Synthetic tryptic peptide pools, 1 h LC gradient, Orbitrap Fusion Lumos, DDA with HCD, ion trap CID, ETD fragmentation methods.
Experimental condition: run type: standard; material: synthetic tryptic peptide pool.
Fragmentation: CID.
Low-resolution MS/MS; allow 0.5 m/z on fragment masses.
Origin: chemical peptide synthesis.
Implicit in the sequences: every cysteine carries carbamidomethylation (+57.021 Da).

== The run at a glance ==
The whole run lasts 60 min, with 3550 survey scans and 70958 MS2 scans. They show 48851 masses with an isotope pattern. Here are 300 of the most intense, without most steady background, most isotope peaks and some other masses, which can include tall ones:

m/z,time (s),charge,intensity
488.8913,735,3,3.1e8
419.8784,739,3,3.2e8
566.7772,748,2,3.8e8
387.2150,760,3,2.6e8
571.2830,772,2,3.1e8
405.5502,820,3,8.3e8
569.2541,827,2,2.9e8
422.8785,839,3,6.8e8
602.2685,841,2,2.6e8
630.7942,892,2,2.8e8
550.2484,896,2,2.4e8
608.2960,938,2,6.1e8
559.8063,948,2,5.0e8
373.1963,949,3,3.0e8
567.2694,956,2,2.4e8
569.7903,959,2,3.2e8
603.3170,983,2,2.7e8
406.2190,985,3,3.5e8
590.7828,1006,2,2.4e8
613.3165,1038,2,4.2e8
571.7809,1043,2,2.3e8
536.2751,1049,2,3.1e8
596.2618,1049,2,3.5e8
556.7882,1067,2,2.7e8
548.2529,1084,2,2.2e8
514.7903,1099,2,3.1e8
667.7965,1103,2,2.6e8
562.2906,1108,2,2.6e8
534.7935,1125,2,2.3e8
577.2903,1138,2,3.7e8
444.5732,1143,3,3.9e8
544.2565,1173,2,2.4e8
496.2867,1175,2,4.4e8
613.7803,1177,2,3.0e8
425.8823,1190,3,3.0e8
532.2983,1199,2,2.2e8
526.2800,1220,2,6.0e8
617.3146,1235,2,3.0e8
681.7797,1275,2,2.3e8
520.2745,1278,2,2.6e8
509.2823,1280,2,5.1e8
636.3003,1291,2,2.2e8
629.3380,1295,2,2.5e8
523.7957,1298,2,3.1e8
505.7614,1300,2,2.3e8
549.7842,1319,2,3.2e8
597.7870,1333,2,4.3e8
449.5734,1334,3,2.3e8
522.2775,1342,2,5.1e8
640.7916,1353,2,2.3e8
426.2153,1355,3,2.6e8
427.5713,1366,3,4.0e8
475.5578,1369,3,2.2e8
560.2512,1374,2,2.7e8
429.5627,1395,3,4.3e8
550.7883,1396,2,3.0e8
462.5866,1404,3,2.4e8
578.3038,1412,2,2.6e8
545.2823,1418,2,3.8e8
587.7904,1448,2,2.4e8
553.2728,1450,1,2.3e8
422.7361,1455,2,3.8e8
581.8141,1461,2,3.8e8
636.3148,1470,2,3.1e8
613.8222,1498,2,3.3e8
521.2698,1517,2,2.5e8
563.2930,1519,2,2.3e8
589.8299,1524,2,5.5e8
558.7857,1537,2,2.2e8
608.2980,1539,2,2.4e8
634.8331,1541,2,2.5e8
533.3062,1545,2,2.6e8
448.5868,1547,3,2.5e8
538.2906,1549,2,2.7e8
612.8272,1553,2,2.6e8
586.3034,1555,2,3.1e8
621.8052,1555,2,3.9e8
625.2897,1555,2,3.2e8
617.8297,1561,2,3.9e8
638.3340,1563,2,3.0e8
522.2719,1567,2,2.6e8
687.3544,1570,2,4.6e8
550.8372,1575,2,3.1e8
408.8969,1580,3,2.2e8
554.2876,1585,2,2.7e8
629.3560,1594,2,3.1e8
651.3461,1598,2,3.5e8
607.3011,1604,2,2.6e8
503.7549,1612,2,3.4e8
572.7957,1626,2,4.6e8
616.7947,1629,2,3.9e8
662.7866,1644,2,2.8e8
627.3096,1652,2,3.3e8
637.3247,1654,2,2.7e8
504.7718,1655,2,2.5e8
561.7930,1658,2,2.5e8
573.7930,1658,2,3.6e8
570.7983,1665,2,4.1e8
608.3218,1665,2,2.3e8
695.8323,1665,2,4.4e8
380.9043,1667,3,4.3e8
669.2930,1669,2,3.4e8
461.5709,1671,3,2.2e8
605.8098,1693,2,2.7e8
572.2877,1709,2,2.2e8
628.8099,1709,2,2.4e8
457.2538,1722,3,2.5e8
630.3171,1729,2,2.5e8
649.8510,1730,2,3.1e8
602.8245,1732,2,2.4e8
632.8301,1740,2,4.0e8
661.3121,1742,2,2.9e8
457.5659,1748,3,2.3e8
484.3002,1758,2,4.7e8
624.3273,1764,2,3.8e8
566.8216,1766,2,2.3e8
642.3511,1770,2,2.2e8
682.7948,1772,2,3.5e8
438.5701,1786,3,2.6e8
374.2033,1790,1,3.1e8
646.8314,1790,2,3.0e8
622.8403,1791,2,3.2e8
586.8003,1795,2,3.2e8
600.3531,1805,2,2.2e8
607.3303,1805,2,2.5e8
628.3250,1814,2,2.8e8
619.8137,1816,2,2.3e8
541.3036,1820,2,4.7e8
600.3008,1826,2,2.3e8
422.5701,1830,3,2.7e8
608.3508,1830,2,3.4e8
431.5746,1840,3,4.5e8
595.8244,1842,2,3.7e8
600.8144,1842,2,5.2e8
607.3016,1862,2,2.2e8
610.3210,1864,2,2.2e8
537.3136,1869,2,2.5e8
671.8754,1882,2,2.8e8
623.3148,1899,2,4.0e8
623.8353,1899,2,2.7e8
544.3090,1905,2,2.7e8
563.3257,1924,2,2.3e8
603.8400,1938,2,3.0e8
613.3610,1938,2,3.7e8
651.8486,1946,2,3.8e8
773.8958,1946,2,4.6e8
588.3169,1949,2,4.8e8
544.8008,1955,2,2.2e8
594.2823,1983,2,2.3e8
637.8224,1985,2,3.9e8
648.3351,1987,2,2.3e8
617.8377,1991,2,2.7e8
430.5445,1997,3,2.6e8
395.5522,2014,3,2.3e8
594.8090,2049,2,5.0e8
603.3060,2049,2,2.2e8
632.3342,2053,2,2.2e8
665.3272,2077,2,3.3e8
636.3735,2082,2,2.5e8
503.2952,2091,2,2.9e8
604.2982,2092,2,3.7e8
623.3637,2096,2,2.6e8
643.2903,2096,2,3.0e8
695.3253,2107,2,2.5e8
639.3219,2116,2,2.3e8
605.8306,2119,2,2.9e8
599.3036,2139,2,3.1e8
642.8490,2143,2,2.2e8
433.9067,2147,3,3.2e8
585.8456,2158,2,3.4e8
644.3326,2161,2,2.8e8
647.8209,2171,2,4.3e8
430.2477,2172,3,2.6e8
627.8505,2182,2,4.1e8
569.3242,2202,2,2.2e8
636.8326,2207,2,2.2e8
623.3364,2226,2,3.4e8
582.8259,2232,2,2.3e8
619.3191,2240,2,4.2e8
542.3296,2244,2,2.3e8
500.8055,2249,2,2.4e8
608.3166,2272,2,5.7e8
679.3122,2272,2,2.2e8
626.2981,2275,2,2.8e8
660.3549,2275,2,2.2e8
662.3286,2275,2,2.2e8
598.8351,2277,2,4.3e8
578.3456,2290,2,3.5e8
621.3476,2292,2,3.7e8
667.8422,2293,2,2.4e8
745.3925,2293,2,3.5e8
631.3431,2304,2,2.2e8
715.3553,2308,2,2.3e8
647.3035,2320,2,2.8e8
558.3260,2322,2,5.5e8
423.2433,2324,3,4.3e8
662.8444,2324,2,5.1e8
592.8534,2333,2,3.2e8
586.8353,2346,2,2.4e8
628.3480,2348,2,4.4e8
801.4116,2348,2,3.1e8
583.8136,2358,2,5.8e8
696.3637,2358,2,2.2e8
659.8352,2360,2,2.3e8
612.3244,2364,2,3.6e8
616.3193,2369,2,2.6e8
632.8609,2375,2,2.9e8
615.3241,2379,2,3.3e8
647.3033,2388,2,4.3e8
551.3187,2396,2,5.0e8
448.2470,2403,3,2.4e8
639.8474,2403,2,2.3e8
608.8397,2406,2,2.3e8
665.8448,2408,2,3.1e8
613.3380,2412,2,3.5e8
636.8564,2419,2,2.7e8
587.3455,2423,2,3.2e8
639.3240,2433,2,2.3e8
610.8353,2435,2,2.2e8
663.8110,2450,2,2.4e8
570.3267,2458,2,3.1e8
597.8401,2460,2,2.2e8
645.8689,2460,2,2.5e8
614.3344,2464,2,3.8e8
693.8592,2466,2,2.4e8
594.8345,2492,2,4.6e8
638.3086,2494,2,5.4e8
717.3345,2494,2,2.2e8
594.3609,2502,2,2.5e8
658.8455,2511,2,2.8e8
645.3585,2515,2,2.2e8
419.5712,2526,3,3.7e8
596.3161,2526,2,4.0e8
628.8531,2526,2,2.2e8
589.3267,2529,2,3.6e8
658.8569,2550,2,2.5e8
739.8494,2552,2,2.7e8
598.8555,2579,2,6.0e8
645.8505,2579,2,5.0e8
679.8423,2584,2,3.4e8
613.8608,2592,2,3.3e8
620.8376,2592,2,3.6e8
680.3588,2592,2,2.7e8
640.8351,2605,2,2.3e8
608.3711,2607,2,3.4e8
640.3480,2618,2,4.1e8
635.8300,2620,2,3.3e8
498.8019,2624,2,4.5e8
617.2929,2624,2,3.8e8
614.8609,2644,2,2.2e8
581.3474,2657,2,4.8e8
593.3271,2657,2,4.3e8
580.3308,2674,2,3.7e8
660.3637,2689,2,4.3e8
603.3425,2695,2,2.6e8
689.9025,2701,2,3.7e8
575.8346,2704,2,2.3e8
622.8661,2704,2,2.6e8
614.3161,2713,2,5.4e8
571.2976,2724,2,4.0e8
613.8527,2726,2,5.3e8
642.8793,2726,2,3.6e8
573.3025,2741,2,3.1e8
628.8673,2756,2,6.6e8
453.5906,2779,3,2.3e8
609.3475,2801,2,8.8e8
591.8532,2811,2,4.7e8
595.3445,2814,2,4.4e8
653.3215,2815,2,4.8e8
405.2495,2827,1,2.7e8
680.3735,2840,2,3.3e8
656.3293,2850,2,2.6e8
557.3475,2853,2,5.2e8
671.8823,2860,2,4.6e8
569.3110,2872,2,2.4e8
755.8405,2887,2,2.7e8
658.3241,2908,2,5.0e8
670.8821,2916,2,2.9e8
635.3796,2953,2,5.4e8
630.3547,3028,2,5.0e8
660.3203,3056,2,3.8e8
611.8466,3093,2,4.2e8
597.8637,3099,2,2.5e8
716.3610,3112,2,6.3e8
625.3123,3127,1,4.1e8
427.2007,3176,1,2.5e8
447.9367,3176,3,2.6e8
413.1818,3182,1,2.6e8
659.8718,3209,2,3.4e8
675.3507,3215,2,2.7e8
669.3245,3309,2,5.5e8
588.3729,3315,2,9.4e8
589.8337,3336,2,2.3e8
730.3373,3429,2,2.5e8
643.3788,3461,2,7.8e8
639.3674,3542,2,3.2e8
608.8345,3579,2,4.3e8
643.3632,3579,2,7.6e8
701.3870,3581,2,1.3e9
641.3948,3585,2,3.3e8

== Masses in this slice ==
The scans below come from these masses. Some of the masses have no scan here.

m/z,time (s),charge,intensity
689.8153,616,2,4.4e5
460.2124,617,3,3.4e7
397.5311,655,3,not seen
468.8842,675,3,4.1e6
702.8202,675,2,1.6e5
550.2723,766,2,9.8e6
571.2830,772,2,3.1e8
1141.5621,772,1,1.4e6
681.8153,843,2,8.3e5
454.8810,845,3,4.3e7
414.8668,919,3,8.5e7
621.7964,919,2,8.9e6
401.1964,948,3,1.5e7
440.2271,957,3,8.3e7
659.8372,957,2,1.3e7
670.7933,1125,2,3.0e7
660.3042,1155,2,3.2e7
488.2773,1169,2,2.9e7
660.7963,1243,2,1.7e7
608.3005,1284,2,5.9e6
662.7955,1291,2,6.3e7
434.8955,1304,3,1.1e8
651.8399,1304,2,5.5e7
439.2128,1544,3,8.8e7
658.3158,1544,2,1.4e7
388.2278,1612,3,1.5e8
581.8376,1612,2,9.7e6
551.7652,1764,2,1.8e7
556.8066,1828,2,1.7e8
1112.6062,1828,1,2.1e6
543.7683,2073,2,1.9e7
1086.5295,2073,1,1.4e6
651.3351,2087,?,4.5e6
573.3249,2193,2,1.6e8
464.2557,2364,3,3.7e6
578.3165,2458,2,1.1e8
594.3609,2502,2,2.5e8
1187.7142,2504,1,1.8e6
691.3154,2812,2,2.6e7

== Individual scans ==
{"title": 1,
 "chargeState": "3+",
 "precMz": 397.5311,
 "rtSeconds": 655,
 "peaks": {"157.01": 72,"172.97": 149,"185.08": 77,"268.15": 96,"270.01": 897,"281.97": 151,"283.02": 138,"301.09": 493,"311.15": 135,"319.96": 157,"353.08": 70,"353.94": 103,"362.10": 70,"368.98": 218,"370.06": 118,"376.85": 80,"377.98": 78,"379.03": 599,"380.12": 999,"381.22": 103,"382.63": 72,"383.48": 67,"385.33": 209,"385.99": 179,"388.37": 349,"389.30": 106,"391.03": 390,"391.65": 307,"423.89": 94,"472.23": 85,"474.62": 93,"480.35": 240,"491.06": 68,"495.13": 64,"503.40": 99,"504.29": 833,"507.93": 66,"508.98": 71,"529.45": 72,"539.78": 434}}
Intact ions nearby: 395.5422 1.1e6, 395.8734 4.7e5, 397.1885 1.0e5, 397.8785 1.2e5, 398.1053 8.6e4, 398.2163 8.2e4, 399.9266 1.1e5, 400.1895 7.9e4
Peptide call: unknown

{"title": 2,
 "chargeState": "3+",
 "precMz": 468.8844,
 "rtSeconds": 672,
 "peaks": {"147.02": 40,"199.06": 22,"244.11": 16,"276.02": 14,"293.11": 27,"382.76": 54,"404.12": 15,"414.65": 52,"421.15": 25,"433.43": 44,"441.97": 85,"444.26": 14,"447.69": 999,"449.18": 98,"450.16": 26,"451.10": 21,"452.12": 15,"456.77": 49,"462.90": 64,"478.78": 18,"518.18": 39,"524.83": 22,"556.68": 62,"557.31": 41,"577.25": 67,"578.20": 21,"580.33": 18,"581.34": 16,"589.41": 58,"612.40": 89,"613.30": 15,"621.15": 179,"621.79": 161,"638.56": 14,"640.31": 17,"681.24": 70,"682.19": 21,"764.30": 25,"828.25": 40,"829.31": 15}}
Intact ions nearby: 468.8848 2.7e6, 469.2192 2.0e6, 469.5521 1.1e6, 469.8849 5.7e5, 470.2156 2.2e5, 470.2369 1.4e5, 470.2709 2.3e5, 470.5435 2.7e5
Peptide call: (+26.02)-HEGVKM(+15.99)YNCPK
Match probability: 85%
Not ruled out: n/a
Fragment ions: y1 (147.02), y2 (244.11), y3 (404.12), y4 (518.18), y5 (681.24), y6 (828.25), y9++ (556.68), b2 (293.11), b4 (449.18), b5 (577.25), y10-H2O++ (612.40), a4 (421.15), b4 13C (450.16), b5 13C (578.20), y5 13C (682.19), y6 13C (829.31)

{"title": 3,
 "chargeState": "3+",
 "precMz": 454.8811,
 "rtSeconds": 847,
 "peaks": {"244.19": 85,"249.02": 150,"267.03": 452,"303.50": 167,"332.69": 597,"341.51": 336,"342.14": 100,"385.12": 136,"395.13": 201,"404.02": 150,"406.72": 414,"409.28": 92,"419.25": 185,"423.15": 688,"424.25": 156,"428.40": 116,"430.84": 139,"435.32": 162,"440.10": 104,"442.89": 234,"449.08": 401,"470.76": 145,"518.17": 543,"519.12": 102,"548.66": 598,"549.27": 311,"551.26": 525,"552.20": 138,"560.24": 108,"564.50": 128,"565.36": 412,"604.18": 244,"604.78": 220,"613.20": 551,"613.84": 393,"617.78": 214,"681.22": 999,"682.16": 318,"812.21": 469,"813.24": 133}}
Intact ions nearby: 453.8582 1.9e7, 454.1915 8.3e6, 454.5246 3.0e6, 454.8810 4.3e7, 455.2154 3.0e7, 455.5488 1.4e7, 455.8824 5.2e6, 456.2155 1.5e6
Compared with scan 2, the neutral mass is about 42.01 Da lighter. The peaks in common include that scan's y2, y3, y4 and y5.
Peptide call: HEGVKMYNCPK
Match probability: 99%
Not ruled out: n/a
Fragment ions: y2 (244.19), y3 (404.02), y4 (518.17), y5 (681.22), y6 (812.21), y6++ (406.72), y7++ (470.76), y9++ (548.66), y10++ (613.20), y10+++ (409.28), b2 (267.03), b5 (551.26), b6++ (342.14), b9++ (560.24), y10-H2O++ (604.18), b2-H2O (249.02), a4 (395.13), b4 or b7++ (423.15), precursor-H2O+++ (449.08), y4 13C (519.12), b5 13C (552.20), y5 13C (682.16), y6 13C (813.24)

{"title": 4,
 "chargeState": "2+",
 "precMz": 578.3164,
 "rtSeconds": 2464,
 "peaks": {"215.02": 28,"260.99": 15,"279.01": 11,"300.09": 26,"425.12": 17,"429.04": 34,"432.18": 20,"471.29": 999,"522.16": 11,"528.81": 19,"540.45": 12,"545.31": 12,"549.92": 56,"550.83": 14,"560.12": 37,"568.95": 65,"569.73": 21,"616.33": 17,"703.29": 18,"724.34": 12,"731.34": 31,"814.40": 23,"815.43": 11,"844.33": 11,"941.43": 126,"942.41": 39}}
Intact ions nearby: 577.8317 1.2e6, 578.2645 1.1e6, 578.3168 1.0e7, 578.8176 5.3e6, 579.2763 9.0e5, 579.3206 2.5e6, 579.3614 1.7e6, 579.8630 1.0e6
Peptide call: VDPIDALDVAK
Match probability: 99%
Not ruled out: n/a
Fragment ions: y4 (432.18), y7 (731.34), y9 (941.43), y9++ (471.29), b2 (215.02), b7 (724.34), y3-NH3 (300.09), b5-H2O (522.16), y9 13C (942.41)

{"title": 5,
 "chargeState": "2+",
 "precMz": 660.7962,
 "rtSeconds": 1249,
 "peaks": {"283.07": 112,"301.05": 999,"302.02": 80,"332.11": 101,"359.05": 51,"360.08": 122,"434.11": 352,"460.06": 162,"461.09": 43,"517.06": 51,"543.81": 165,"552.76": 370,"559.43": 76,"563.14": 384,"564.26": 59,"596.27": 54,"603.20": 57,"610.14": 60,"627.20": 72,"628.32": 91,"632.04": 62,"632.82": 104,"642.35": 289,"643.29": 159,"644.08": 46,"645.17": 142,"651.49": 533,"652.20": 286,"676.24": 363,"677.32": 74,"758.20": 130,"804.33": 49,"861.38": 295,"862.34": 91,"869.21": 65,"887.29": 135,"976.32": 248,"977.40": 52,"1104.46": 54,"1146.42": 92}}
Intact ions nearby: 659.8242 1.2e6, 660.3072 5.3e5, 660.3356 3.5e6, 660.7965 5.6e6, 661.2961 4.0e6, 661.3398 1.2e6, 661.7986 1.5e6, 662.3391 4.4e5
Peptide call: TDQN(+0.98)GQLECVR
Match probability: 99%
Not ruled out: n/a
Fragment ions: y3 (434.11), y4 (563.14), y5 (676.24), y6 (804.33), y7 (861.38), y8 (976.32), y9 (1104.46), y9++ (552.76), y10++ (610.14), b4 (460.06), b5 (517.06), b6 (645.17), b7 (758.20), b8 (887.29), b10 (1146.42), y9-H2O++ (543.81), b6-H2O (627.20), b8-H2O (869.21), precursor-H2O++ (651.49), b4 13C (461.09), y4 13C (564.26), y5 13C (677.32), y7 13C (862.34), y8 13C (977.40)

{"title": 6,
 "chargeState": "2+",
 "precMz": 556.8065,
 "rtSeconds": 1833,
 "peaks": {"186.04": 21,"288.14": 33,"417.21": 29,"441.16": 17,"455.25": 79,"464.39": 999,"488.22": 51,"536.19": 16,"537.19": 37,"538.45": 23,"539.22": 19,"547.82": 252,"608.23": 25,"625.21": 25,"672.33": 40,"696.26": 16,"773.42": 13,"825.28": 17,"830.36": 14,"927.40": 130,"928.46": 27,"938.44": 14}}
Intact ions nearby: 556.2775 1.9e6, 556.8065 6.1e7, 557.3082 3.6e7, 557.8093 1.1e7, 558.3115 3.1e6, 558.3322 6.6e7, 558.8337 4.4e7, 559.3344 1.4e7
Peptide call: ANPGTLAAEIR
Match probability: 99%
Not ruled out: n/a
Fragment ions: y2 (288.14), y3 (417.21), y4 (488.22), y6 (672.33), y7 (773.42), y9 (927.40), y9++ (464.39), b2 (186.04), b5 (441.16), b7 (625.21), b8 (696.26), b9 (825.28), b10 (938.44), y9-H2O++ (455.25), b6-H2O (536.19), b6-NH3 (537.19), b7-NH3 (608.23), precursor-H2O++ (547.82), y9 13C (928.46)

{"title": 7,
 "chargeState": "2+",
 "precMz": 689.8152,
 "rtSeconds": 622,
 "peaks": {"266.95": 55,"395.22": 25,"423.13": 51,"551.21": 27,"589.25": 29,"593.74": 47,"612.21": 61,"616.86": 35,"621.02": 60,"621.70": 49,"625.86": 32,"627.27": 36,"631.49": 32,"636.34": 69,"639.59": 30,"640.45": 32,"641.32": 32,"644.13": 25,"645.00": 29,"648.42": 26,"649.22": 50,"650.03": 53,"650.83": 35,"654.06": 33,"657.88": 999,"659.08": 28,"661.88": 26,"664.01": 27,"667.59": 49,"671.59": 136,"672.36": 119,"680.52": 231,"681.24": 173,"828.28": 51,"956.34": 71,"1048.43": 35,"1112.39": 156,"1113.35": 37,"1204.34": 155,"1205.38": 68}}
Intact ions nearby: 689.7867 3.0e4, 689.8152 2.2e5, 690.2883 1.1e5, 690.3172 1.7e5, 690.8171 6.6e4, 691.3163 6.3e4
Relative to scan 3, this peptide measures about 15.99 Da heavier. Recurring here: scan 3's b2 and b5. Shifted by that mass: that scan's y6 to 828.28.
Peptide call: HEGVKM(+15.99)YNCPK
Match probability: 99%
Not ruled out: n/a
Fragment ions: y6 (828.28), y7 (956.34), y9 (1112.39), b2 (266.95), b4 (423.13), b5 (551.21), a4 (395.22), precursor-H2O++ (680.52), y9 13C (1113.35)

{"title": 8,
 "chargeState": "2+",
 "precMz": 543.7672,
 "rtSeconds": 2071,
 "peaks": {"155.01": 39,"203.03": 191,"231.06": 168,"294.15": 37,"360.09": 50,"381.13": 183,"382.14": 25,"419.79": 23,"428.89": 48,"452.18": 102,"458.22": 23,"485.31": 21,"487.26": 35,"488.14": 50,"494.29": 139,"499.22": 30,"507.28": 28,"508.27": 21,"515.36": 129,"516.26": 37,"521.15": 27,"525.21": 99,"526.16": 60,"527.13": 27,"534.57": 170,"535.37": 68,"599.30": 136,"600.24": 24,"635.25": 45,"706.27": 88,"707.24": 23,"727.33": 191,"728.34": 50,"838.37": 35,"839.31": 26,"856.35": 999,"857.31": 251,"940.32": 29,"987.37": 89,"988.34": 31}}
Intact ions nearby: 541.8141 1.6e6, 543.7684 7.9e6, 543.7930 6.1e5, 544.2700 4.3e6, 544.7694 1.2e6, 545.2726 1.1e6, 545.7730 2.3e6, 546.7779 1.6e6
Peptide call: VMEQFASFK
Match probability: 99%
Not ruled out: n/a
Fragment ions: y2 (294.15), y3 (381.13), y4 (452.18), y5 (599.30), y6 (727.33), y7 (856.35), y7++ (428.89), y8 (987.37), y8++ (494.29), b2 (231.06), b3 (360.09), b4 (488.14), b5 (635.25), b6 (706.27), b8 (940.32), y7-H2O (838.37), a2 (203.03), precursor-H2O++ (534.57), y3 13C (382.14), y5 13C (600.24), b6 13C (707.24), y6 13C (728.34), y7 13C (857.31), y8 13C (988.34)

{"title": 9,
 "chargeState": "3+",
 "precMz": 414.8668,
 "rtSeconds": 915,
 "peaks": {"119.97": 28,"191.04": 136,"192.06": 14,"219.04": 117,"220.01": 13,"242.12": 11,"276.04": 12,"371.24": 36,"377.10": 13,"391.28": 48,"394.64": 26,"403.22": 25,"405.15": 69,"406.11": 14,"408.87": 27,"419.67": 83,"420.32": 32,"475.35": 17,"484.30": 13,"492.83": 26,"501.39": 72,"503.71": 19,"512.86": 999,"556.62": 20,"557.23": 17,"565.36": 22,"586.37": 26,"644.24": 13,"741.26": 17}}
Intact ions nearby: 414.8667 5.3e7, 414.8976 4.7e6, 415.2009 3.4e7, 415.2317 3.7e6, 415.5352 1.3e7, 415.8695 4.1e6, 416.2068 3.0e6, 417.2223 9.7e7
Peptide call: AFGEPPSGHSTR
Match probability: 99%
Not ruled out: n/a
Fragment ions: y6 (644.24), y7 (741.26), y7++ (371.24), y8++ (419.67), y10++ (512.86), y11++ (586.37), y11+++ (391.28), b2 (219.04), b4 (405.15), a2 (191.04), precursor-H2O+++ (408.87), F immonium (119.97), b4 13C (406.11)

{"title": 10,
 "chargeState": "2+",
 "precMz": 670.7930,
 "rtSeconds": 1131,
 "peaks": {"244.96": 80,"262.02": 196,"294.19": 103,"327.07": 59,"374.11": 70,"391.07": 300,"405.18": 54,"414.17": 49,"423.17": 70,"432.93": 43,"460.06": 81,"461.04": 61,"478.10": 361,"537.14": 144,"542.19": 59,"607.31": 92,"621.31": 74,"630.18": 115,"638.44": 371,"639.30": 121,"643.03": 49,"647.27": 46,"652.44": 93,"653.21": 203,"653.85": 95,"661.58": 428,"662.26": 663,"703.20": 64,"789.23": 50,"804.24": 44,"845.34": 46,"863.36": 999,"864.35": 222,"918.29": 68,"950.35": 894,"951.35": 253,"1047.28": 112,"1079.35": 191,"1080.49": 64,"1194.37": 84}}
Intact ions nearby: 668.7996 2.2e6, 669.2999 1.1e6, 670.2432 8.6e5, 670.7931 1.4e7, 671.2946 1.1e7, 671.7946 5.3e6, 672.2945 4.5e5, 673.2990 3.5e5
Peptide call: M(+15.99)NESPQTNEFK
Match probability: 99%
Not ruled out: n/a
Fragment ions: y2 (294.19), y3 (423.17), y4 (537.14), y5 (638.44), y7 (863.36), y8 (950.35), y9 (1079.35), b2 (262.02), b3 (391.07), b4 (478.10), b6 (703.20), b7 (804.24), b8 (918.29), b9 (1047.28), b10 (1194.37), y3-H2O (405.18), y5-NH3 (621.31), y7-H2O (845.34), b2-NH3 (244.96), b3-NH3 (374.11), b4-H2O (460.06), precursor-H2O++ (661.58), y5 13C (639.30), y7 13C (864.35), y8 13C (951.35), y9 13C (1080.49)

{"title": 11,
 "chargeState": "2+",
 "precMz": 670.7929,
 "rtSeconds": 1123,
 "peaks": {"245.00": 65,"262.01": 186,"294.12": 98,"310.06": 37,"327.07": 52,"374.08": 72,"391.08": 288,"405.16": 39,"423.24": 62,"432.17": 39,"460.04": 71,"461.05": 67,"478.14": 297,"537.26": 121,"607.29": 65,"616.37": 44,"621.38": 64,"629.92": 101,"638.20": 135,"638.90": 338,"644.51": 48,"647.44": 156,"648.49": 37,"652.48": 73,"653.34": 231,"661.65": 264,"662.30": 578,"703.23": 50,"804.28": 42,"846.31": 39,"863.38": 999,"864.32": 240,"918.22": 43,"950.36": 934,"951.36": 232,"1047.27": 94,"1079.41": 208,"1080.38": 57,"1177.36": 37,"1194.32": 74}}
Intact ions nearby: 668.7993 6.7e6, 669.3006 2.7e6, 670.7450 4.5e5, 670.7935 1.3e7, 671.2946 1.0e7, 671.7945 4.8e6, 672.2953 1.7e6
Same precursor as scan 10 and at about the same time. The peaks in common include scan 10's b10, y2, y3, y4, y5, y7, y8 and y9.
Peptide call: M(+15.99)NESPQTNEFK
Match probability: 99%
Not ruled out: n/a
Fragment ions: y2 (294.12), y3 (423.24), y4 (537.26), y5 (638.20), y7 (863.38), y7++ (432.17), y8 (950.36), y9 (1079.41), b2 (262.01), b3 (391.08), b4 (478.14), b6 (703.23), b7 (804.28), b8 (918.22), b9 (1047.27), b10 (1194.32), y3-H2O (405.16), y7-NH3 (846.31), b2-NH3 (245.00), b3-NH3 (374.08), b4-H2O (460.04), b10-NH3 (1177.36), precursor-H2O++ (661.65), y7 13C (864.32), y8 13C (951.36), y9 13C (1080.38)

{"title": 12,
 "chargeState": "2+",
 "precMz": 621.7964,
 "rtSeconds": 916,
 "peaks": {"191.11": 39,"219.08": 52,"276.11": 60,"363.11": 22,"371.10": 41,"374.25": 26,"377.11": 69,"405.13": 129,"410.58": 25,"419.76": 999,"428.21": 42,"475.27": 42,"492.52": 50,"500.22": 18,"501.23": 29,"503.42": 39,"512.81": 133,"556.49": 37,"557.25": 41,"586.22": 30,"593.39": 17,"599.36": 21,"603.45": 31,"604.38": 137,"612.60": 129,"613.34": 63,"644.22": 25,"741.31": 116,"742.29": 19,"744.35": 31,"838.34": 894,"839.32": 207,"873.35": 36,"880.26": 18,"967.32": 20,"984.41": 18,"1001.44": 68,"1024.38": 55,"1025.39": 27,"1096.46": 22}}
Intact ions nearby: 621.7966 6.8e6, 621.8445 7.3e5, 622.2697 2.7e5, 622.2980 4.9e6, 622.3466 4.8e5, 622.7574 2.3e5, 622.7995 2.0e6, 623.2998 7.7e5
Same neutral mass as scan 9, at another charge and at about the same time. The peaks in common include that scan's b2, b4, y6, y7, y7++, y8++, y10++ and y11++.
Peptide call: AFGEPPSGHSTR
Match probability: 99%
Not ruled out: n/a
Fragment ions: y3 (363.11), y4 (500.22), y5 (557.25), y6 (644.22), y7 (741.31), y7++ (371.10), y8 (838.34), y8++ (419.76), y10 (1024.38), y10++ (512.81), y11++ (586.22), b2 (219.08), b4 (405.13), b6 (599.36), b9 (880.26), a2 (191.11), a4 (377.11), precursor-H2O++ (612.60), y7 13C (742.29), y8 13C (839.32), y10 13C (1025.39)

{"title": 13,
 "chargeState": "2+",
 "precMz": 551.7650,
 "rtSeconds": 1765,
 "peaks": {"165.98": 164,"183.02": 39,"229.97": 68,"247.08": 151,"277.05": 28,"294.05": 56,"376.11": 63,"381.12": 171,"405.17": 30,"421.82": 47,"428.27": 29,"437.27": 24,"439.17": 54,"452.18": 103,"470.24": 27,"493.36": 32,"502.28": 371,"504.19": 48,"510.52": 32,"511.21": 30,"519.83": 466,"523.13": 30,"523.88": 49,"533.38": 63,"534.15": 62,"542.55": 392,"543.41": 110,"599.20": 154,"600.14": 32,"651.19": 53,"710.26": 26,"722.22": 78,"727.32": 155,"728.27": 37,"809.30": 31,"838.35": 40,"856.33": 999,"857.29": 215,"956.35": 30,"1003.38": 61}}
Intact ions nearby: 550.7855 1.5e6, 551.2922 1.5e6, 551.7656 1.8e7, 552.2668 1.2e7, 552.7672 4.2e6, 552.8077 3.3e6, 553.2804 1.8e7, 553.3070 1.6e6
Relative to scan 8, the neutral mass is about 16.00 Da heavier. Recurring here: scan 8's y2, y3, y4, y5, y6 and y7. Moved by the same mass: scan 8's b2 to 247.08, b3 to 376.11, b4 to 504.19, b5 to 651.19, b6 to 722.22.
Peptide call: VM(+15.99)EQFASFK
Match probability: 99%
Not ruled out: n/a
Fragment ions: y2 (294.05), y3 (381.12), y4 (452.18), y5 (599.20), y6 (727.32), y7 (856.33), y8 (1003.38), y8++ (502.28), b2 (247.08), b3 (376.11), b4 (504.19), b5 (651.19), b6 (722.22), b7 (809.30), b8 (956.35), y2-NH3 (277.05), y6-NH3 (710.26), y7-H2O (838.35), b2-NH3 (229.97), precursor-H2O++ (542.55), y5 13C (600.14), y6 13C (728.27), y7 13C (857.29)

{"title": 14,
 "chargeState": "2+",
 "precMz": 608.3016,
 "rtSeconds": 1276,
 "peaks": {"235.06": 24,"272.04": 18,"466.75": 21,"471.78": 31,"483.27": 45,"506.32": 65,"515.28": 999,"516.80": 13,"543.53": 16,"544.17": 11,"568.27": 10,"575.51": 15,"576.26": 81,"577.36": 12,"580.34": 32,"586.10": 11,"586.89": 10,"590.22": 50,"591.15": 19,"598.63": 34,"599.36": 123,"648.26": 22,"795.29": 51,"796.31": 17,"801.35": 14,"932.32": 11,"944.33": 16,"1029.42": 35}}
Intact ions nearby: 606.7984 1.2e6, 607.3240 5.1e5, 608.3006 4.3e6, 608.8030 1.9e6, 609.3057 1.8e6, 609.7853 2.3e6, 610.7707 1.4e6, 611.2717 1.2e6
Peptide call: SVPHFSM(+15.99)AAPR
Match probability: 99%
Not ruled out: n/a
Fragment ions: y6 (648.26), y7 (795.29), y8++ (466.75), y9 (1029.42), y9++ (515.28), b9 (944.33), y9-H2O++ (506.32), precursor-H2O++ (599.36), y7 13C (796.31)

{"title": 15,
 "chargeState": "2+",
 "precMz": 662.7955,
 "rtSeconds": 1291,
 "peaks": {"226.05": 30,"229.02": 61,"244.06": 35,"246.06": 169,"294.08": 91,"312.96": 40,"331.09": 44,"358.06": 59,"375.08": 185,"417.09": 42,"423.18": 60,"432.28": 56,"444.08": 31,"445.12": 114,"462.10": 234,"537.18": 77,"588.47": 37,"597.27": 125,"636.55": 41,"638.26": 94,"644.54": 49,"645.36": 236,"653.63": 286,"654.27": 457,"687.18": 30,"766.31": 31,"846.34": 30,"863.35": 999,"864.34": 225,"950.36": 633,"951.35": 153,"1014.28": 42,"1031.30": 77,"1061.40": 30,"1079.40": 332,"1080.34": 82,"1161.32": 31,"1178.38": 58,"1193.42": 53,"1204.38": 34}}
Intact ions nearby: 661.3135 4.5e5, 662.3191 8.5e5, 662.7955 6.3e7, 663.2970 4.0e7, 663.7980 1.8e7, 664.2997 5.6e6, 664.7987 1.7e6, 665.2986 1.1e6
Relative to scan 11, the neutral mass is about 15.99 Da lighter. Recurring here: scan 11's y2, y3, y4, y5, y7, y7++, y8 and y9. Moved by the same mass: that scan's b2 to 246.06, b3 to 375.08, b4 to 462.10, b6 to 687.18, b9 to 1031.30.
Peptide call: MNESPQTNEFK
Match probability: 99%
Not ruled out: n/a
Fragment ions: y2 (294.08), y3 (423.18), y4 (537.18), y5 (638.26), y6 (766.31), y7 (863.35), y7++ (432.28), y8 (950.36), y9 (1079.40), y10 (1193.42), y10++ (597.27), b2 (246.06), b3 (375.08), b4 (462.10), b6 (687.18), b9 (1031.30), b10 (1178.38), y7-NH3 (846.34), y9-H2O (1061.40), b2-NH3 (229.02), b3-NH3 (358.06), b4-H2O (444.08), b4-NH3 (445.12), b9-NH3 (1014.28), b10-NH3 (1161.32), precursor-H2O++ (653.63), y7 13C (864.34), y8 13C (951.35), y9 13C (1080.34)

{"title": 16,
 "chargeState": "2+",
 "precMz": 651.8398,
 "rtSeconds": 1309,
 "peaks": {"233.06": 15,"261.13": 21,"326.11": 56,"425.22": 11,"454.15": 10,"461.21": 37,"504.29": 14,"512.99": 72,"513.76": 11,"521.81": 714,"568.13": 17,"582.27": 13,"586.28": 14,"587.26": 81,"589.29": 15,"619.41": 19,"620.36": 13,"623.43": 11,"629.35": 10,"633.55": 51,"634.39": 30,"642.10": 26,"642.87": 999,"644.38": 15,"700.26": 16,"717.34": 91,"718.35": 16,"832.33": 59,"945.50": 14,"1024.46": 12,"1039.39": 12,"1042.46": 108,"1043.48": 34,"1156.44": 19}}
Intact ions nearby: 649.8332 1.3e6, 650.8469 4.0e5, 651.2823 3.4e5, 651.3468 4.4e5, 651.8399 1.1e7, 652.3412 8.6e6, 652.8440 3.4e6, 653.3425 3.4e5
Peptide call: EMPIDQKSLNK
Match probability: 99%
Not ruled out: n/a
Fragment ions: y4 (461.21), y6 (717.34), y7 (832.33), y10++ (587.26), a2 (233.06), y9++ or b9++ (521.81), b9 or y9 (1042.46), precursor-H2O++ (642.87), y6 13C (718.35)

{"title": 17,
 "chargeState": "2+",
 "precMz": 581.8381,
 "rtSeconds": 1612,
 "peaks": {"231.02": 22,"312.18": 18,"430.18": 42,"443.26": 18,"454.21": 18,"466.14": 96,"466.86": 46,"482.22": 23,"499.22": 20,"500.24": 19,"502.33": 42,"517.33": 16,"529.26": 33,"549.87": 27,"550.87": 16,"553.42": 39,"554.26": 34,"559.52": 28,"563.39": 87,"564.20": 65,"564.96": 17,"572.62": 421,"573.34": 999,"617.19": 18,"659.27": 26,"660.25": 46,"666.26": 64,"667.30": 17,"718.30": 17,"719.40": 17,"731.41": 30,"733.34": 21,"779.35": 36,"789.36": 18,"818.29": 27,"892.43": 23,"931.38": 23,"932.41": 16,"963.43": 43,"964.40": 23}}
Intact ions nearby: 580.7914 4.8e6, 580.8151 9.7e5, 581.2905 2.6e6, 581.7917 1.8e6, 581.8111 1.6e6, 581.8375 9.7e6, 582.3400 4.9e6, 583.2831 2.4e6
Peptide call: QAALLHVSAPR
Match probability: 99%
Not ruled out: n/a
Fragment ions: y4 (430.18), y5 (529.26), y6 (666.26), y7 (779.35), y8 (892.43), y9 (963.43), y9++ (482.22), b7 (733.34), precursor-H2O++ (572.62), y6 13C (667.30), y9 13C (964.40)

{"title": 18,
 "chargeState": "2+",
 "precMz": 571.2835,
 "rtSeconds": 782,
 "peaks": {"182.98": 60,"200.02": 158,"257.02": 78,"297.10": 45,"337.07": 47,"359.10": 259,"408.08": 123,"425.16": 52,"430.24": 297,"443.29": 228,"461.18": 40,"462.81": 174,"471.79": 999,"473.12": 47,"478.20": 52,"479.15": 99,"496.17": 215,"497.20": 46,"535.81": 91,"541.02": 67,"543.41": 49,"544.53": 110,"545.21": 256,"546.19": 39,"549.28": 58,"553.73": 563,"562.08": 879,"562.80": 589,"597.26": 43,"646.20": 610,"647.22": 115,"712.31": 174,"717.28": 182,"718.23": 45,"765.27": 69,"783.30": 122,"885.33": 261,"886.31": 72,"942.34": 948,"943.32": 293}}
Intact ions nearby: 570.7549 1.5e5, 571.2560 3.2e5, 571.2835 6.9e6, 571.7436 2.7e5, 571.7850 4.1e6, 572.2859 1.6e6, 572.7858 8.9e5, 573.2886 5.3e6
Peptide call: AQGPAATDAPSR
Match probability: 99%
Not ruled out: n/a
Fragment ions: y3 (359.10), y4 (430.24), y5 (545.21), y6 (646.20), y7 (717.28), y9 (885.33), y9++ (443.29), y10 (942.34), y10++ (471.79), y11++ (535.81), b2 (200.02), b3 (257.02), b5 (425.16), b6 (496.17), b7 (597.26), b8 (712.31), b9 (783.30), y10-H2O++ (462.81), b2-NH3 (182.98), b4-NH3 (337.07), b5-NH3 (408.08), b6-H2O (478.20), b6-NH3 (479.15), b9-H2O (765.27), precursor-H2O++ (562.08), b6 13C (497.20), y5 13C (546.19), y6 13C (647.22), y7 13C (718.23), y9 13C (886.31), y10 13C (943.32)

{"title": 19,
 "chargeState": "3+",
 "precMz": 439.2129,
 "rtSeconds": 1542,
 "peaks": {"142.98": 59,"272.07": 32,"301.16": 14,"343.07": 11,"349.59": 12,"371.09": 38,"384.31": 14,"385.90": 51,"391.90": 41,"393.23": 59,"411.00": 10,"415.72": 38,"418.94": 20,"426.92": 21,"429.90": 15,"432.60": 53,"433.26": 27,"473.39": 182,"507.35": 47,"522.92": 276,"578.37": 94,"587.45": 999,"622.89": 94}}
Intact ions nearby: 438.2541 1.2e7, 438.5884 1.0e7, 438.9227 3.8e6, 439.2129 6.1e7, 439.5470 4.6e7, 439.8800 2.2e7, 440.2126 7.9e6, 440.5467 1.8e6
Peptide call: AAEVCSLHLCR
Match probability: 99%
Not ruled out: n/a
Fragment ions: y6++ (393.23), y7++ (473.39), y8++ (522.92), y9++ (587.45), y9+++ (391.90), y10++ (622.89), y10+++ (415.72), b2 (142.98), b3 (272.07), b4 (371.09), y9-H2O++ (578.37), precursor-H2O+++ (433.26)

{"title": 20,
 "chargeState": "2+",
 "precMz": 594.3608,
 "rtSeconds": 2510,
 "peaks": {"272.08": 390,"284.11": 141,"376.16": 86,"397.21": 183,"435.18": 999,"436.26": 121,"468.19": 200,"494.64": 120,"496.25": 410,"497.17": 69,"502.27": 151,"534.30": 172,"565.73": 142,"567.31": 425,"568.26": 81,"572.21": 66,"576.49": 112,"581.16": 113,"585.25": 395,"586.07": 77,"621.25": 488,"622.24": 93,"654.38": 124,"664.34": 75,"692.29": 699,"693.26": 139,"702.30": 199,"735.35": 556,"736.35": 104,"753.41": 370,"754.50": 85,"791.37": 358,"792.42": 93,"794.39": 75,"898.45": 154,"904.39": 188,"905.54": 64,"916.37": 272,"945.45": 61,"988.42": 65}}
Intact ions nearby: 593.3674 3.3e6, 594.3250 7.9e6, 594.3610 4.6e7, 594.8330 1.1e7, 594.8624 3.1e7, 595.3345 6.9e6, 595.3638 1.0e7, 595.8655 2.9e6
Peptide call: LAVLVASVYPR
Match probability: 99%
Not ruled out: n/a
Fragment ions: y2 (272.08), y3 (435.18), y4 (534.30), y5 (621.25), y6 (692.29), y7 (791.37), y8 (904.39), y9++ (502.27), b3 (284.11), b4 (397.21), b5 (496.25), b6 (567.31), b7 (654.38), b8 (753.41), b9 (916.37), b8-H2O (735.35), b9-H2O (898.45), precursor-H2O++ (585.25), y3 13C (436.26), b5 13C (497.17), b6 13C (568.26), y5 13C (622.24), y6 13C (693.26), b8-H2O 13C (736.35), b8 13C (754.50), y7 13C (792.42), y8 13C (905.54)

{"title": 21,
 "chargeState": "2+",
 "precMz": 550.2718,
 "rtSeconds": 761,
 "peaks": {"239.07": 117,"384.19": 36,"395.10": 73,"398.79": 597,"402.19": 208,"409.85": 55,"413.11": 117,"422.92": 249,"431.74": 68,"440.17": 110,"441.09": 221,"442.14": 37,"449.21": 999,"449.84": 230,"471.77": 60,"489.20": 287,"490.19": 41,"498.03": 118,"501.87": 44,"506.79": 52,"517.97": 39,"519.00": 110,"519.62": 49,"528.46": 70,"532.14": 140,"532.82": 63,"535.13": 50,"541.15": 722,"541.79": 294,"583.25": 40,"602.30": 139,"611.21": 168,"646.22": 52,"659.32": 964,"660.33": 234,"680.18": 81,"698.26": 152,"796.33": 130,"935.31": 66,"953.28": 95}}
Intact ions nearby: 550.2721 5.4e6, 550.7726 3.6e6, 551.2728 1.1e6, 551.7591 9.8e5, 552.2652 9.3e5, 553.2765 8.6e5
Peptide call: SDTHGLSPSAK
Match probability: 99%
Not ruled out: n/a
Fragment ions: y4 (402.19), y5 (489.20), y6 (602.30), y7 (659.32), y8 (796.33), y8++ (398.79), y9++ (449.21), y10++ (506.79), b4 (441.09), b6 (611.21), b7 (698.26), b10 (953.28), y4-H2O (384.19), y9-H2O++ (440.17), b7-H2O (680.18), b10-H2O (935.31), a4 (413.11), a6 (583.25), b5 or y10-H2O++ (498.03), precursor-H2O++ (541.15), b4 13C (442.14), y5 13C (490.19), y7 13C (660.33)

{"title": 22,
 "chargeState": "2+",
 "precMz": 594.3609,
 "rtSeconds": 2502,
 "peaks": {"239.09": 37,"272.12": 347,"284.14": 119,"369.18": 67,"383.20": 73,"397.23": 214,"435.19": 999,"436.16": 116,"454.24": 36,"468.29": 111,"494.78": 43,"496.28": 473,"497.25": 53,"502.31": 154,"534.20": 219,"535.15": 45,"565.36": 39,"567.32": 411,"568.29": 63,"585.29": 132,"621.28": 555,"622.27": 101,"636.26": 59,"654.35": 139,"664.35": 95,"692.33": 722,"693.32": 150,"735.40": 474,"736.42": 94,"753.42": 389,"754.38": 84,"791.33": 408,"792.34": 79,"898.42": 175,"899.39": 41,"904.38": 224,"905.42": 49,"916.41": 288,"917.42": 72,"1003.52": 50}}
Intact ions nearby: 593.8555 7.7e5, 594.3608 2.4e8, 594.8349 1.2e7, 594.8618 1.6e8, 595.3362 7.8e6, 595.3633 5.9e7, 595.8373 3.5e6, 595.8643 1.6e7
Same precursor as scan 20 and at about the same time. Recurring here: that scan's y2, y3, y4, y5, y6, y7, y8 and y9++.
Peptide call: LAVLVASVYPR
Match probability: 99%
Not ruled out: n/a
Fragment ions: y2 (272.12), y3 (435.19), y4 (534.20), y5 (621.28), y6 (692.33), y7 (791.33), y8 (904.38), y9 (1003.52), y9++ (502.31), b3 (284.14), b4 (397.23), b5 (496.28), b6 (567.32), b7 (654.35), b8 (753.42), b9 (916.41), b7-H2O (636.26), b8-H2O (735.40), b9-H2O (898.42), a4 (369.18), a5 (468.29), precursor-H2O++ (585.29), y3 13C (436.16), b5 13C (497.25), y4 13C (535.15), b6 13C (568.29), y5 13C (622.27), y6 13C (693.32), b8-H2O 13C (736.42), b8 13C (754.38), y7 13C (792.34), b9-H2O 13C (899.39), y8 13C (905.42), b9 13C (917.42)

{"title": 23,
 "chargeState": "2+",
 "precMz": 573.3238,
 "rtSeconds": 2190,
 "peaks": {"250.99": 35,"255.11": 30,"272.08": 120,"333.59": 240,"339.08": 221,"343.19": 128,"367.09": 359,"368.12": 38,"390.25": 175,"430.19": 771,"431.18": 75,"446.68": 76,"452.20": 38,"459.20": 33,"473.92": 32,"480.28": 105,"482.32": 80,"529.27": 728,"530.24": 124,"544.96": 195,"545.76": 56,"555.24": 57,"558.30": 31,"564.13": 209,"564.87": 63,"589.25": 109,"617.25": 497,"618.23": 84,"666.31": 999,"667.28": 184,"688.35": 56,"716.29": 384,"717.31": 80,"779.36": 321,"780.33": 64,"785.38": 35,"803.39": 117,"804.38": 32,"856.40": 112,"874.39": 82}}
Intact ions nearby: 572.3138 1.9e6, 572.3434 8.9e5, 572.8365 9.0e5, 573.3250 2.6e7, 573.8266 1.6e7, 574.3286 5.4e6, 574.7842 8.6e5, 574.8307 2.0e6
Relative to scan 17, this peptide measures about 17.03 Da lighter. The peaks in common include scan 17's y4, y5, y6, y7 and y9++. Moved by the same mass: that scan's b7 to 716.29.
Peptide call: (-17.03)-QAALLHVSAPR
Match probability: 99%
Not ruled out: n/a
Fragment ions: y2 (272.08), y3 (343.19), y4 (430.19), y5 (529.27), y6 (666.31), y6++ (333.59), y7 (779.36), y7++ (390.25), y8++ (446.68), y9++ (482.32), b4 (367.09), b5 (480.28), b6 (617.25), b7 (716.29), b8 (803.39), b9 (874.39), y2-NH3 (255.11), b8-H2O (785.38), b9-H2O (856.40), a4 (339.08), a5 (452.20), a6 (589.25), a7 (688.35), precursor-H2O++ (564.13), b4 13C (368.12), y4 13C (431.18), y5 13C (530.24), b6 13C (618.23), y6 13C (667.28), b7 13C (717.31), y7 13C (780.33), b8 13C (804.38)

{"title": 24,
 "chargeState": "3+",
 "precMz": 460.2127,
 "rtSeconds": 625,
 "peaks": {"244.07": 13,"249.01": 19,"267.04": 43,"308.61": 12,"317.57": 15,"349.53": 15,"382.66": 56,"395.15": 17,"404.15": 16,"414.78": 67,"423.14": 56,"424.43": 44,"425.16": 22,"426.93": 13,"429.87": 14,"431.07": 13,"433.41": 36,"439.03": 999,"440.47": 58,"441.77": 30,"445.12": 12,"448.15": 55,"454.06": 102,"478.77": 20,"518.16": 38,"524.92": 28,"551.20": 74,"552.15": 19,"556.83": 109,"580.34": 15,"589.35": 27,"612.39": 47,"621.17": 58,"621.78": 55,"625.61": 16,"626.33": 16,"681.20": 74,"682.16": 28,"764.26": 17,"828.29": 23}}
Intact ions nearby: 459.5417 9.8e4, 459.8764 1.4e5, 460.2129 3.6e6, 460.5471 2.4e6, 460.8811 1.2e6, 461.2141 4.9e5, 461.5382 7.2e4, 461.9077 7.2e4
Same neutral mass as scan 7, in a different charge state and at about the same time. Recurring here: that scan's b2, b4, b5 and y6.
Peptide call: HEGVKM(+15.99)YNCPK
Match probability: 99%
Not ruled out: n/a
Fragment ions: y4 (518.16), y5 (681.20), y6 (828.29), y7++ (478.77), y9++ (556.83), y10++ (621.17), b2 (267.04), b4 (423.14), b5 (551.20), precursor-H2O+++ (454.06), b5 13C (552.15), y5 13C (682.16)

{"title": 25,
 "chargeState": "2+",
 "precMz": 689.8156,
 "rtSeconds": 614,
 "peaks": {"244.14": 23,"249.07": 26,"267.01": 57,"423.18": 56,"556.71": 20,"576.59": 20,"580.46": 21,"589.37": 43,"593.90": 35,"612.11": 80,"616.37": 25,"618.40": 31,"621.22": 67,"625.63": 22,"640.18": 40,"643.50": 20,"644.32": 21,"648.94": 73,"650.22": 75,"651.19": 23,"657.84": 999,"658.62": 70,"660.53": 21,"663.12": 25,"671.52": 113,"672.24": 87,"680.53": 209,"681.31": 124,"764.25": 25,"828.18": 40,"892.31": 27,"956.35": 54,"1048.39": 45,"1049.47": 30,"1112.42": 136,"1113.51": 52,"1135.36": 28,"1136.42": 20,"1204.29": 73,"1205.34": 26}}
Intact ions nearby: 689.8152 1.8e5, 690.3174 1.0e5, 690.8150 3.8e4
Same neutral mass as scan 24, at another charge and at about the same time. Shared peaks include that scan's b2, b4, y6, y9++ and y10++.
Peptide call: HEGVKM(+15.99)YNCPK
Match probability: 99%
Not ruled out: n/a
Fragment ions: y2 (244.14), y6 (828.18), y7 (956.35), y9 (1112.42), y9++ (556.71), y10++ (621.22), b2 (267.01), b4 (423.18), b9 (1135.36), y10-H2O++ (612.11), b2-H2O (249.07), precursor-H2O++ (680.53), y9 13C (1113.51), b9 13C (1136.42)

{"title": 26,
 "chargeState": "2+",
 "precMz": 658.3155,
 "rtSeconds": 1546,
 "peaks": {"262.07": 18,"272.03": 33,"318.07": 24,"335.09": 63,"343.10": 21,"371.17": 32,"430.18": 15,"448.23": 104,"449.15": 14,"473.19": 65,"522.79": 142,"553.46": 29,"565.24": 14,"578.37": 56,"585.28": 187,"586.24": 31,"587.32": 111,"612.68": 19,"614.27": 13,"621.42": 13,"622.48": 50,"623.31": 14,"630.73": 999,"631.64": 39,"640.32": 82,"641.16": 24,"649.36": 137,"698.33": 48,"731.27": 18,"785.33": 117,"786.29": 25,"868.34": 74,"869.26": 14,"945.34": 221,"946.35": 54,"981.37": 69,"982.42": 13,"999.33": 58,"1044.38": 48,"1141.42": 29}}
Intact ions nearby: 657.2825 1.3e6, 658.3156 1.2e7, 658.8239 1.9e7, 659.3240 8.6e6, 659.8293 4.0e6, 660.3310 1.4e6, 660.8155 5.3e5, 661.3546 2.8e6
The same neutral mass as scan 19, in a different charge state and at about the same time. Recurring here: scan 19's b3, b4, y7++, y8++ and y9++.
Peptide call: AAEVCSLHLCR
Match probability: 99%
Not ruled out: n/a
Fragment ions: y2 (335.09), y3 (448.23), y4 (585.28), y5 (698.33), y6 (785.33), y7 (945.34), y7++ (473.19), y8 (1044.38), y8++ (522.79), y9++ (587.32), b3 (272.03), b4 (371.17), b7 (731.27), b8 (868.34), b9 (981.37), b10 (1141.42), y2-NH3 (318.07), y3-H2O (430.18), y9-H2O++ (578.37), a4 (343.10), precursor-H2O++ (649.36), y3 13C (449.15), y4 13C (586.24), y6 13C (786.29), b8 13C (869.26), y7 13C (946.35), b9 13C (982.42)

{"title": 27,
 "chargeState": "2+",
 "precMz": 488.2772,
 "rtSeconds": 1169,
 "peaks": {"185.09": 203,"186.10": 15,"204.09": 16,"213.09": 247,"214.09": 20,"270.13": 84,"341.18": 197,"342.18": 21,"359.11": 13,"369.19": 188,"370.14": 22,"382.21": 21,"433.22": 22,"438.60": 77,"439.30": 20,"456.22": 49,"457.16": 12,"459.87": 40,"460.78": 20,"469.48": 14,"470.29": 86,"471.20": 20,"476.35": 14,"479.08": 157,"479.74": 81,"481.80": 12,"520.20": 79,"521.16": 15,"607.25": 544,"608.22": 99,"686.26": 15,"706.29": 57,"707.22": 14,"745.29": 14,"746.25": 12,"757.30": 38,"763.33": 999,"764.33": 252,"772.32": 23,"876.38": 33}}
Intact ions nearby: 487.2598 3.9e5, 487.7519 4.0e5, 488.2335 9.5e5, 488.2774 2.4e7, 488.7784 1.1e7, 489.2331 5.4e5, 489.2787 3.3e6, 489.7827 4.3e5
Peptide call: VLGVSSTQGK
Match probability: 99%
Not ruled out: n/a
Fragment ions: y2 (204.09), y4 (433.22), y5 (520.20), y6 (607.25), y7 (706.29), y8 (763.33), y8++ (382.21), y9 (876.38), y9++ (438.60), b2 (213.09), b3 (270.13), b4 (369.19), b5 (456.22), b8 (772.32), y8-H2O (745.29), a2 (185.09), a4 (341.18), precursor-H2O++ (479.08), b4 13C (370.14), b5 13C (457.16), y5 13C (521.16), y6 13C (608.22), y7 13C (707.22), y8 13C (764.33)

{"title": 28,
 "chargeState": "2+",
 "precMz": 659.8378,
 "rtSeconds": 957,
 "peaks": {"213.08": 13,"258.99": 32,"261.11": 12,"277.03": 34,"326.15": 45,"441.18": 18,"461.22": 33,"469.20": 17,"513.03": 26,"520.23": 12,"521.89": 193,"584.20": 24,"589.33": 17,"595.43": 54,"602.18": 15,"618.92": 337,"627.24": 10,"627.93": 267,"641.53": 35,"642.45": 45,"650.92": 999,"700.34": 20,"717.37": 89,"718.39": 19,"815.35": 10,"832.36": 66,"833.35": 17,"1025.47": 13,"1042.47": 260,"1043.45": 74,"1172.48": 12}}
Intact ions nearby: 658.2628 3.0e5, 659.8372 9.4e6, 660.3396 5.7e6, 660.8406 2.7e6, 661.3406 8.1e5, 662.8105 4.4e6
Against scan 16, the neutral mass is about 16.00 Da heavier. Recurring here: scan 16's y4, y6 and y7. Shifted by that mass, divided by the ion's charge: scan 16's y10++ to 595.43.
Peptide call: EM(+15.99)PIDQKSLNK
Match probability: 99%
Not ruled out: n/a
Fragment ions: y2 (261.11), y4 (461.22), y6 (717.37), y7 (832.36), y9 (1042.47), y9++ (521.89), y10++ (595.43), b2 (277.03), b5 (602.18), b2-H2O (258.99), b4-H2O (469.20), b5-H2O (584.20), precursor-H2O++ (650.92), y6 13C (718.39), y7 13C (833.35), y9 13C (1043.45)

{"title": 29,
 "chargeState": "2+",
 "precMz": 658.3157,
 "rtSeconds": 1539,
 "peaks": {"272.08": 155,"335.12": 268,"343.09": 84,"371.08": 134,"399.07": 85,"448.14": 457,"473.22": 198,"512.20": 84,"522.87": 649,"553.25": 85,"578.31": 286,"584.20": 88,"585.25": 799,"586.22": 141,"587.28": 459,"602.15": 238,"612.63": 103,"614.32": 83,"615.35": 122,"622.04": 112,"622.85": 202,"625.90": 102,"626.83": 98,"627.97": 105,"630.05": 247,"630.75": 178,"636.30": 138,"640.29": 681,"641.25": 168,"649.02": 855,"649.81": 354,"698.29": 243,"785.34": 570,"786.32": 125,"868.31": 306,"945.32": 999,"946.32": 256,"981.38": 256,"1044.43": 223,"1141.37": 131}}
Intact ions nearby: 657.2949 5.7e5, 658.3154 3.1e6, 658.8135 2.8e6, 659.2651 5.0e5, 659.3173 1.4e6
The same neutral mass as scan 19, in a different charge state and at about the same time. Shared peaks include that scan's b3, b4, y7++, y8++, y9++ and y10++.
Peptide call: AAEVCSLHLCR
Match probability: 99%
Not ruled out: n/a
Fragment ions: y2 (335.12), y3 (448.14), y4 (585.25), y5 (698.29), y6 (785.34), y7 (945.32), y7++ (473.22), y8 (1044.43), y8++ (522.87), y9++ (587.28), y10++ (622.85), b3 (272.08), b4 (371.08), b8 (868.31), b9 (981.38), b10 (1141.37), y9-H2O++ (578.31), a4 (343.09), precursor-H2O++ (649.02), y4 13C (586.22), y6 13C (786.32), y7 13C (946.32)

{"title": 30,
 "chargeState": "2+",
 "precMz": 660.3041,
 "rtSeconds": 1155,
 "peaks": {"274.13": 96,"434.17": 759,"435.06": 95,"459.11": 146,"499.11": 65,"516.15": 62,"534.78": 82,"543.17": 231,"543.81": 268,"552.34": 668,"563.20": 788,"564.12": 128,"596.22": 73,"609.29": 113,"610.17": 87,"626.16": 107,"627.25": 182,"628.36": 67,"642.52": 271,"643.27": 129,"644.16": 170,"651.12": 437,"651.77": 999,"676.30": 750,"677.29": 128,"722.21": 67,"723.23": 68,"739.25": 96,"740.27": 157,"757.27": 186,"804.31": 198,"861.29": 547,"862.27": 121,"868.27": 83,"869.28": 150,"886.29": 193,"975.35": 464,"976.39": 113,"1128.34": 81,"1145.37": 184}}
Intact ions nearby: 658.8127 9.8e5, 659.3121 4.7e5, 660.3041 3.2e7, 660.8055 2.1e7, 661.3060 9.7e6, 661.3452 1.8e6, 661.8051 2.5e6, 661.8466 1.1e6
Against scan 5, this peptide measures about 0.98 Da lighter. The peaks in common include scan 5's y3, y4, y5, y6, y7 and y9++.
Peptide call: TDQNGQLECVR
Match probability: 99%
Not ruled out: n/a
Fragment ions: y2 (274.13), y3 (434.17), y4 (563.20), y5 (676.30), y6 (804.31), y7 (861.29), y8 (975.35), y9++ (552.34), b4 (459.11), b5 (516.15), b6 (644.16), b7 (757.27), b8 (886.29), b10 (1145.37), y9-H2O++ (543.17), b5-NH3 (499.11), b6-H2O (626.16), b6-NH3 (627.25), b7-H2O (739.25), b7-NH3 (740.27), b8-H2O (868.27), b8-NH3 (869.28), b10-NH3 (1128.34), precursor-H2O++ (651.12), y3 13C (435.06), y4 13C (564.12), b6-NH3 13C (628.36), y5 13C (677.29), y7 13C (862.27), y8 13C (976.39)

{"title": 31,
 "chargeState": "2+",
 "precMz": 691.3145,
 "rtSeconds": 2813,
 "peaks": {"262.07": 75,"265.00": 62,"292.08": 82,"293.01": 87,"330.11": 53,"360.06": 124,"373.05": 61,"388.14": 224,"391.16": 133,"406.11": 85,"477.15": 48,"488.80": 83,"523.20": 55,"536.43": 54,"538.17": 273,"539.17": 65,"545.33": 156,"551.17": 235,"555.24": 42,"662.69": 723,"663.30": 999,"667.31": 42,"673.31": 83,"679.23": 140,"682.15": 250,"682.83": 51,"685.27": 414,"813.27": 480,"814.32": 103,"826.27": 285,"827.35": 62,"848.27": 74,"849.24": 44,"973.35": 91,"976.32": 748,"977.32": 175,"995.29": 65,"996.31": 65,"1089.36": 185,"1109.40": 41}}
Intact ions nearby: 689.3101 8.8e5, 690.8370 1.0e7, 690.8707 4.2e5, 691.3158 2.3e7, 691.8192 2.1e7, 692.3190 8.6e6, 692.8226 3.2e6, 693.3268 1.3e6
Peptide call: EYIYQFFEDK
Match probability: 90%
Not ruled out: n/a
Fragment ions: y2 (262.07), y3 (391.16), y4 (538.17), y5 (685.27), y6 (813.27), y7 (976.32), y7++ (488.80), y8 (1089.36), y8++ (545.33), b2 (293.01), b3 (406.11), y3-H2O (373.05), y5-H2O (667.31), b3-H2O (388.14), b4-H2O (551.17), b5-H2O (679.23), b6-H2O (826.27), b7-H2O (973.35), a2 (265.00), precursor-H2O++ (682.15), y4 13C (539.17), y6 13C (814.32), y7 13C (977.32)

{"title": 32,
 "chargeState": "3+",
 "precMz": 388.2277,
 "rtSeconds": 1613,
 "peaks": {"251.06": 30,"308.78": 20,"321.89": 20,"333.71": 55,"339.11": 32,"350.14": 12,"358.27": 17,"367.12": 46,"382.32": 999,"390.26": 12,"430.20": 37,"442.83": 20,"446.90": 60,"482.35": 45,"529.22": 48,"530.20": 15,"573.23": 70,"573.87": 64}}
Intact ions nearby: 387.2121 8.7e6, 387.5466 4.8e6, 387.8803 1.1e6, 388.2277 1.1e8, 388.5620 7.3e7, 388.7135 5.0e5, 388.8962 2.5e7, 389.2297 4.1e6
Same neutral mass as scan 17, at another charge and at about the same time. Shared peaks include scan 17's y4, y5 and y9++.
Peptide call: QAALLHVSAPR
Match probability: 99%
Not ruled out: n/a
Fragment ions: y4 (430.20), y5 (529.22), y6++ (333.71), y9++ (482.35), precursor-H2O+++ (382.32), y5 13C (530.20)

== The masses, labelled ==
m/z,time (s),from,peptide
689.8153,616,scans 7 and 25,HEGVKM(+15.99)YNCPK
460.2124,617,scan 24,HEGVKM(+15.99)YNCPK
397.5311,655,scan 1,not assigned
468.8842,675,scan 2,(+26.02)-HEGVKM(+15.99)YNCPK
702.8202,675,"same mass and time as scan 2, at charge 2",(+26.02)-HEGVKM(+15.99)YNCPK
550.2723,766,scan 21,SDTHGLSPSAK
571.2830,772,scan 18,AQGPAATDAPSR
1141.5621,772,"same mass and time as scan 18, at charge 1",AQGPAATDAPSR
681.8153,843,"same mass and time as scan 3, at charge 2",HEGVKMYNCPK
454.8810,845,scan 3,HEGVKMYNCPK
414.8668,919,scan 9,AFGEPPSGHSTR
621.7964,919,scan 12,AFGEPPSGHSTR
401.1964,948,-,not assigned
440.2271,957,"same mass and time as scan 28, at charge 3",EM(+15.99)PIDQKSLNK
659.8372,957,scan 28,EM(+15.99)PIDQKSLNK
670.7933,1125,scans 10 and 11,M(+15.99)NESPQTNEFK
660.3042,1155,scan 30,TDQNGQLECVR
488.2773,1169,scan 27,VLGVSSTQGK
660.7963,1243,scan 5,TDQN(+0.98)GQLECVR
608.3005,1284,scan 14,SVPHFSM(+15.99)AAPR
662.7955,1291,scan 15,MNESPQTNEFK
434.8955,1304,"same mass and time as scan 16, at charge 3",EMPIDQKSLNK
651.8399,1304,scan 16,EMPIDQKSLNK
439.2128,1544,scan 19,AAEVCSLHLCR
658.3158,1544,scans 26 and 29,AAEVCSLHLCR
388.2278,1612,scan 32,QAALLHVSAPR
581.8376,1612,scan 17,QAALLHVSAPR
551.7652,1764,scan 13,VM(+15.99)EQFASFK
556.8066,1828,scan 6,ANPGTLAAEIR
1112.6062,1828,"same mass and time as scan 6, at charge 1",ANPGTLAAEIR
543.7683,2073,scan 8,VMEQFASFK
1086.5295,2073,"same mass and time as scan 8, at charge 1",VMEQFASFK
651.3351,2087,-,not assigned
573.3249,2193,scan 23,(-17.03)-QAALLHVSAPR
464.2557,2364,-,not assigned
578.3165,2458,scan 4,VDPIDALDVAK
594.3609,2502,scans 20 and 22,LAVLVASVYPR
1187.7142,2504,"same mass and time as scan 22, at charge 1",LAVLVASVYPR
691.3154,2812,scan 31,EYIYQFFEDK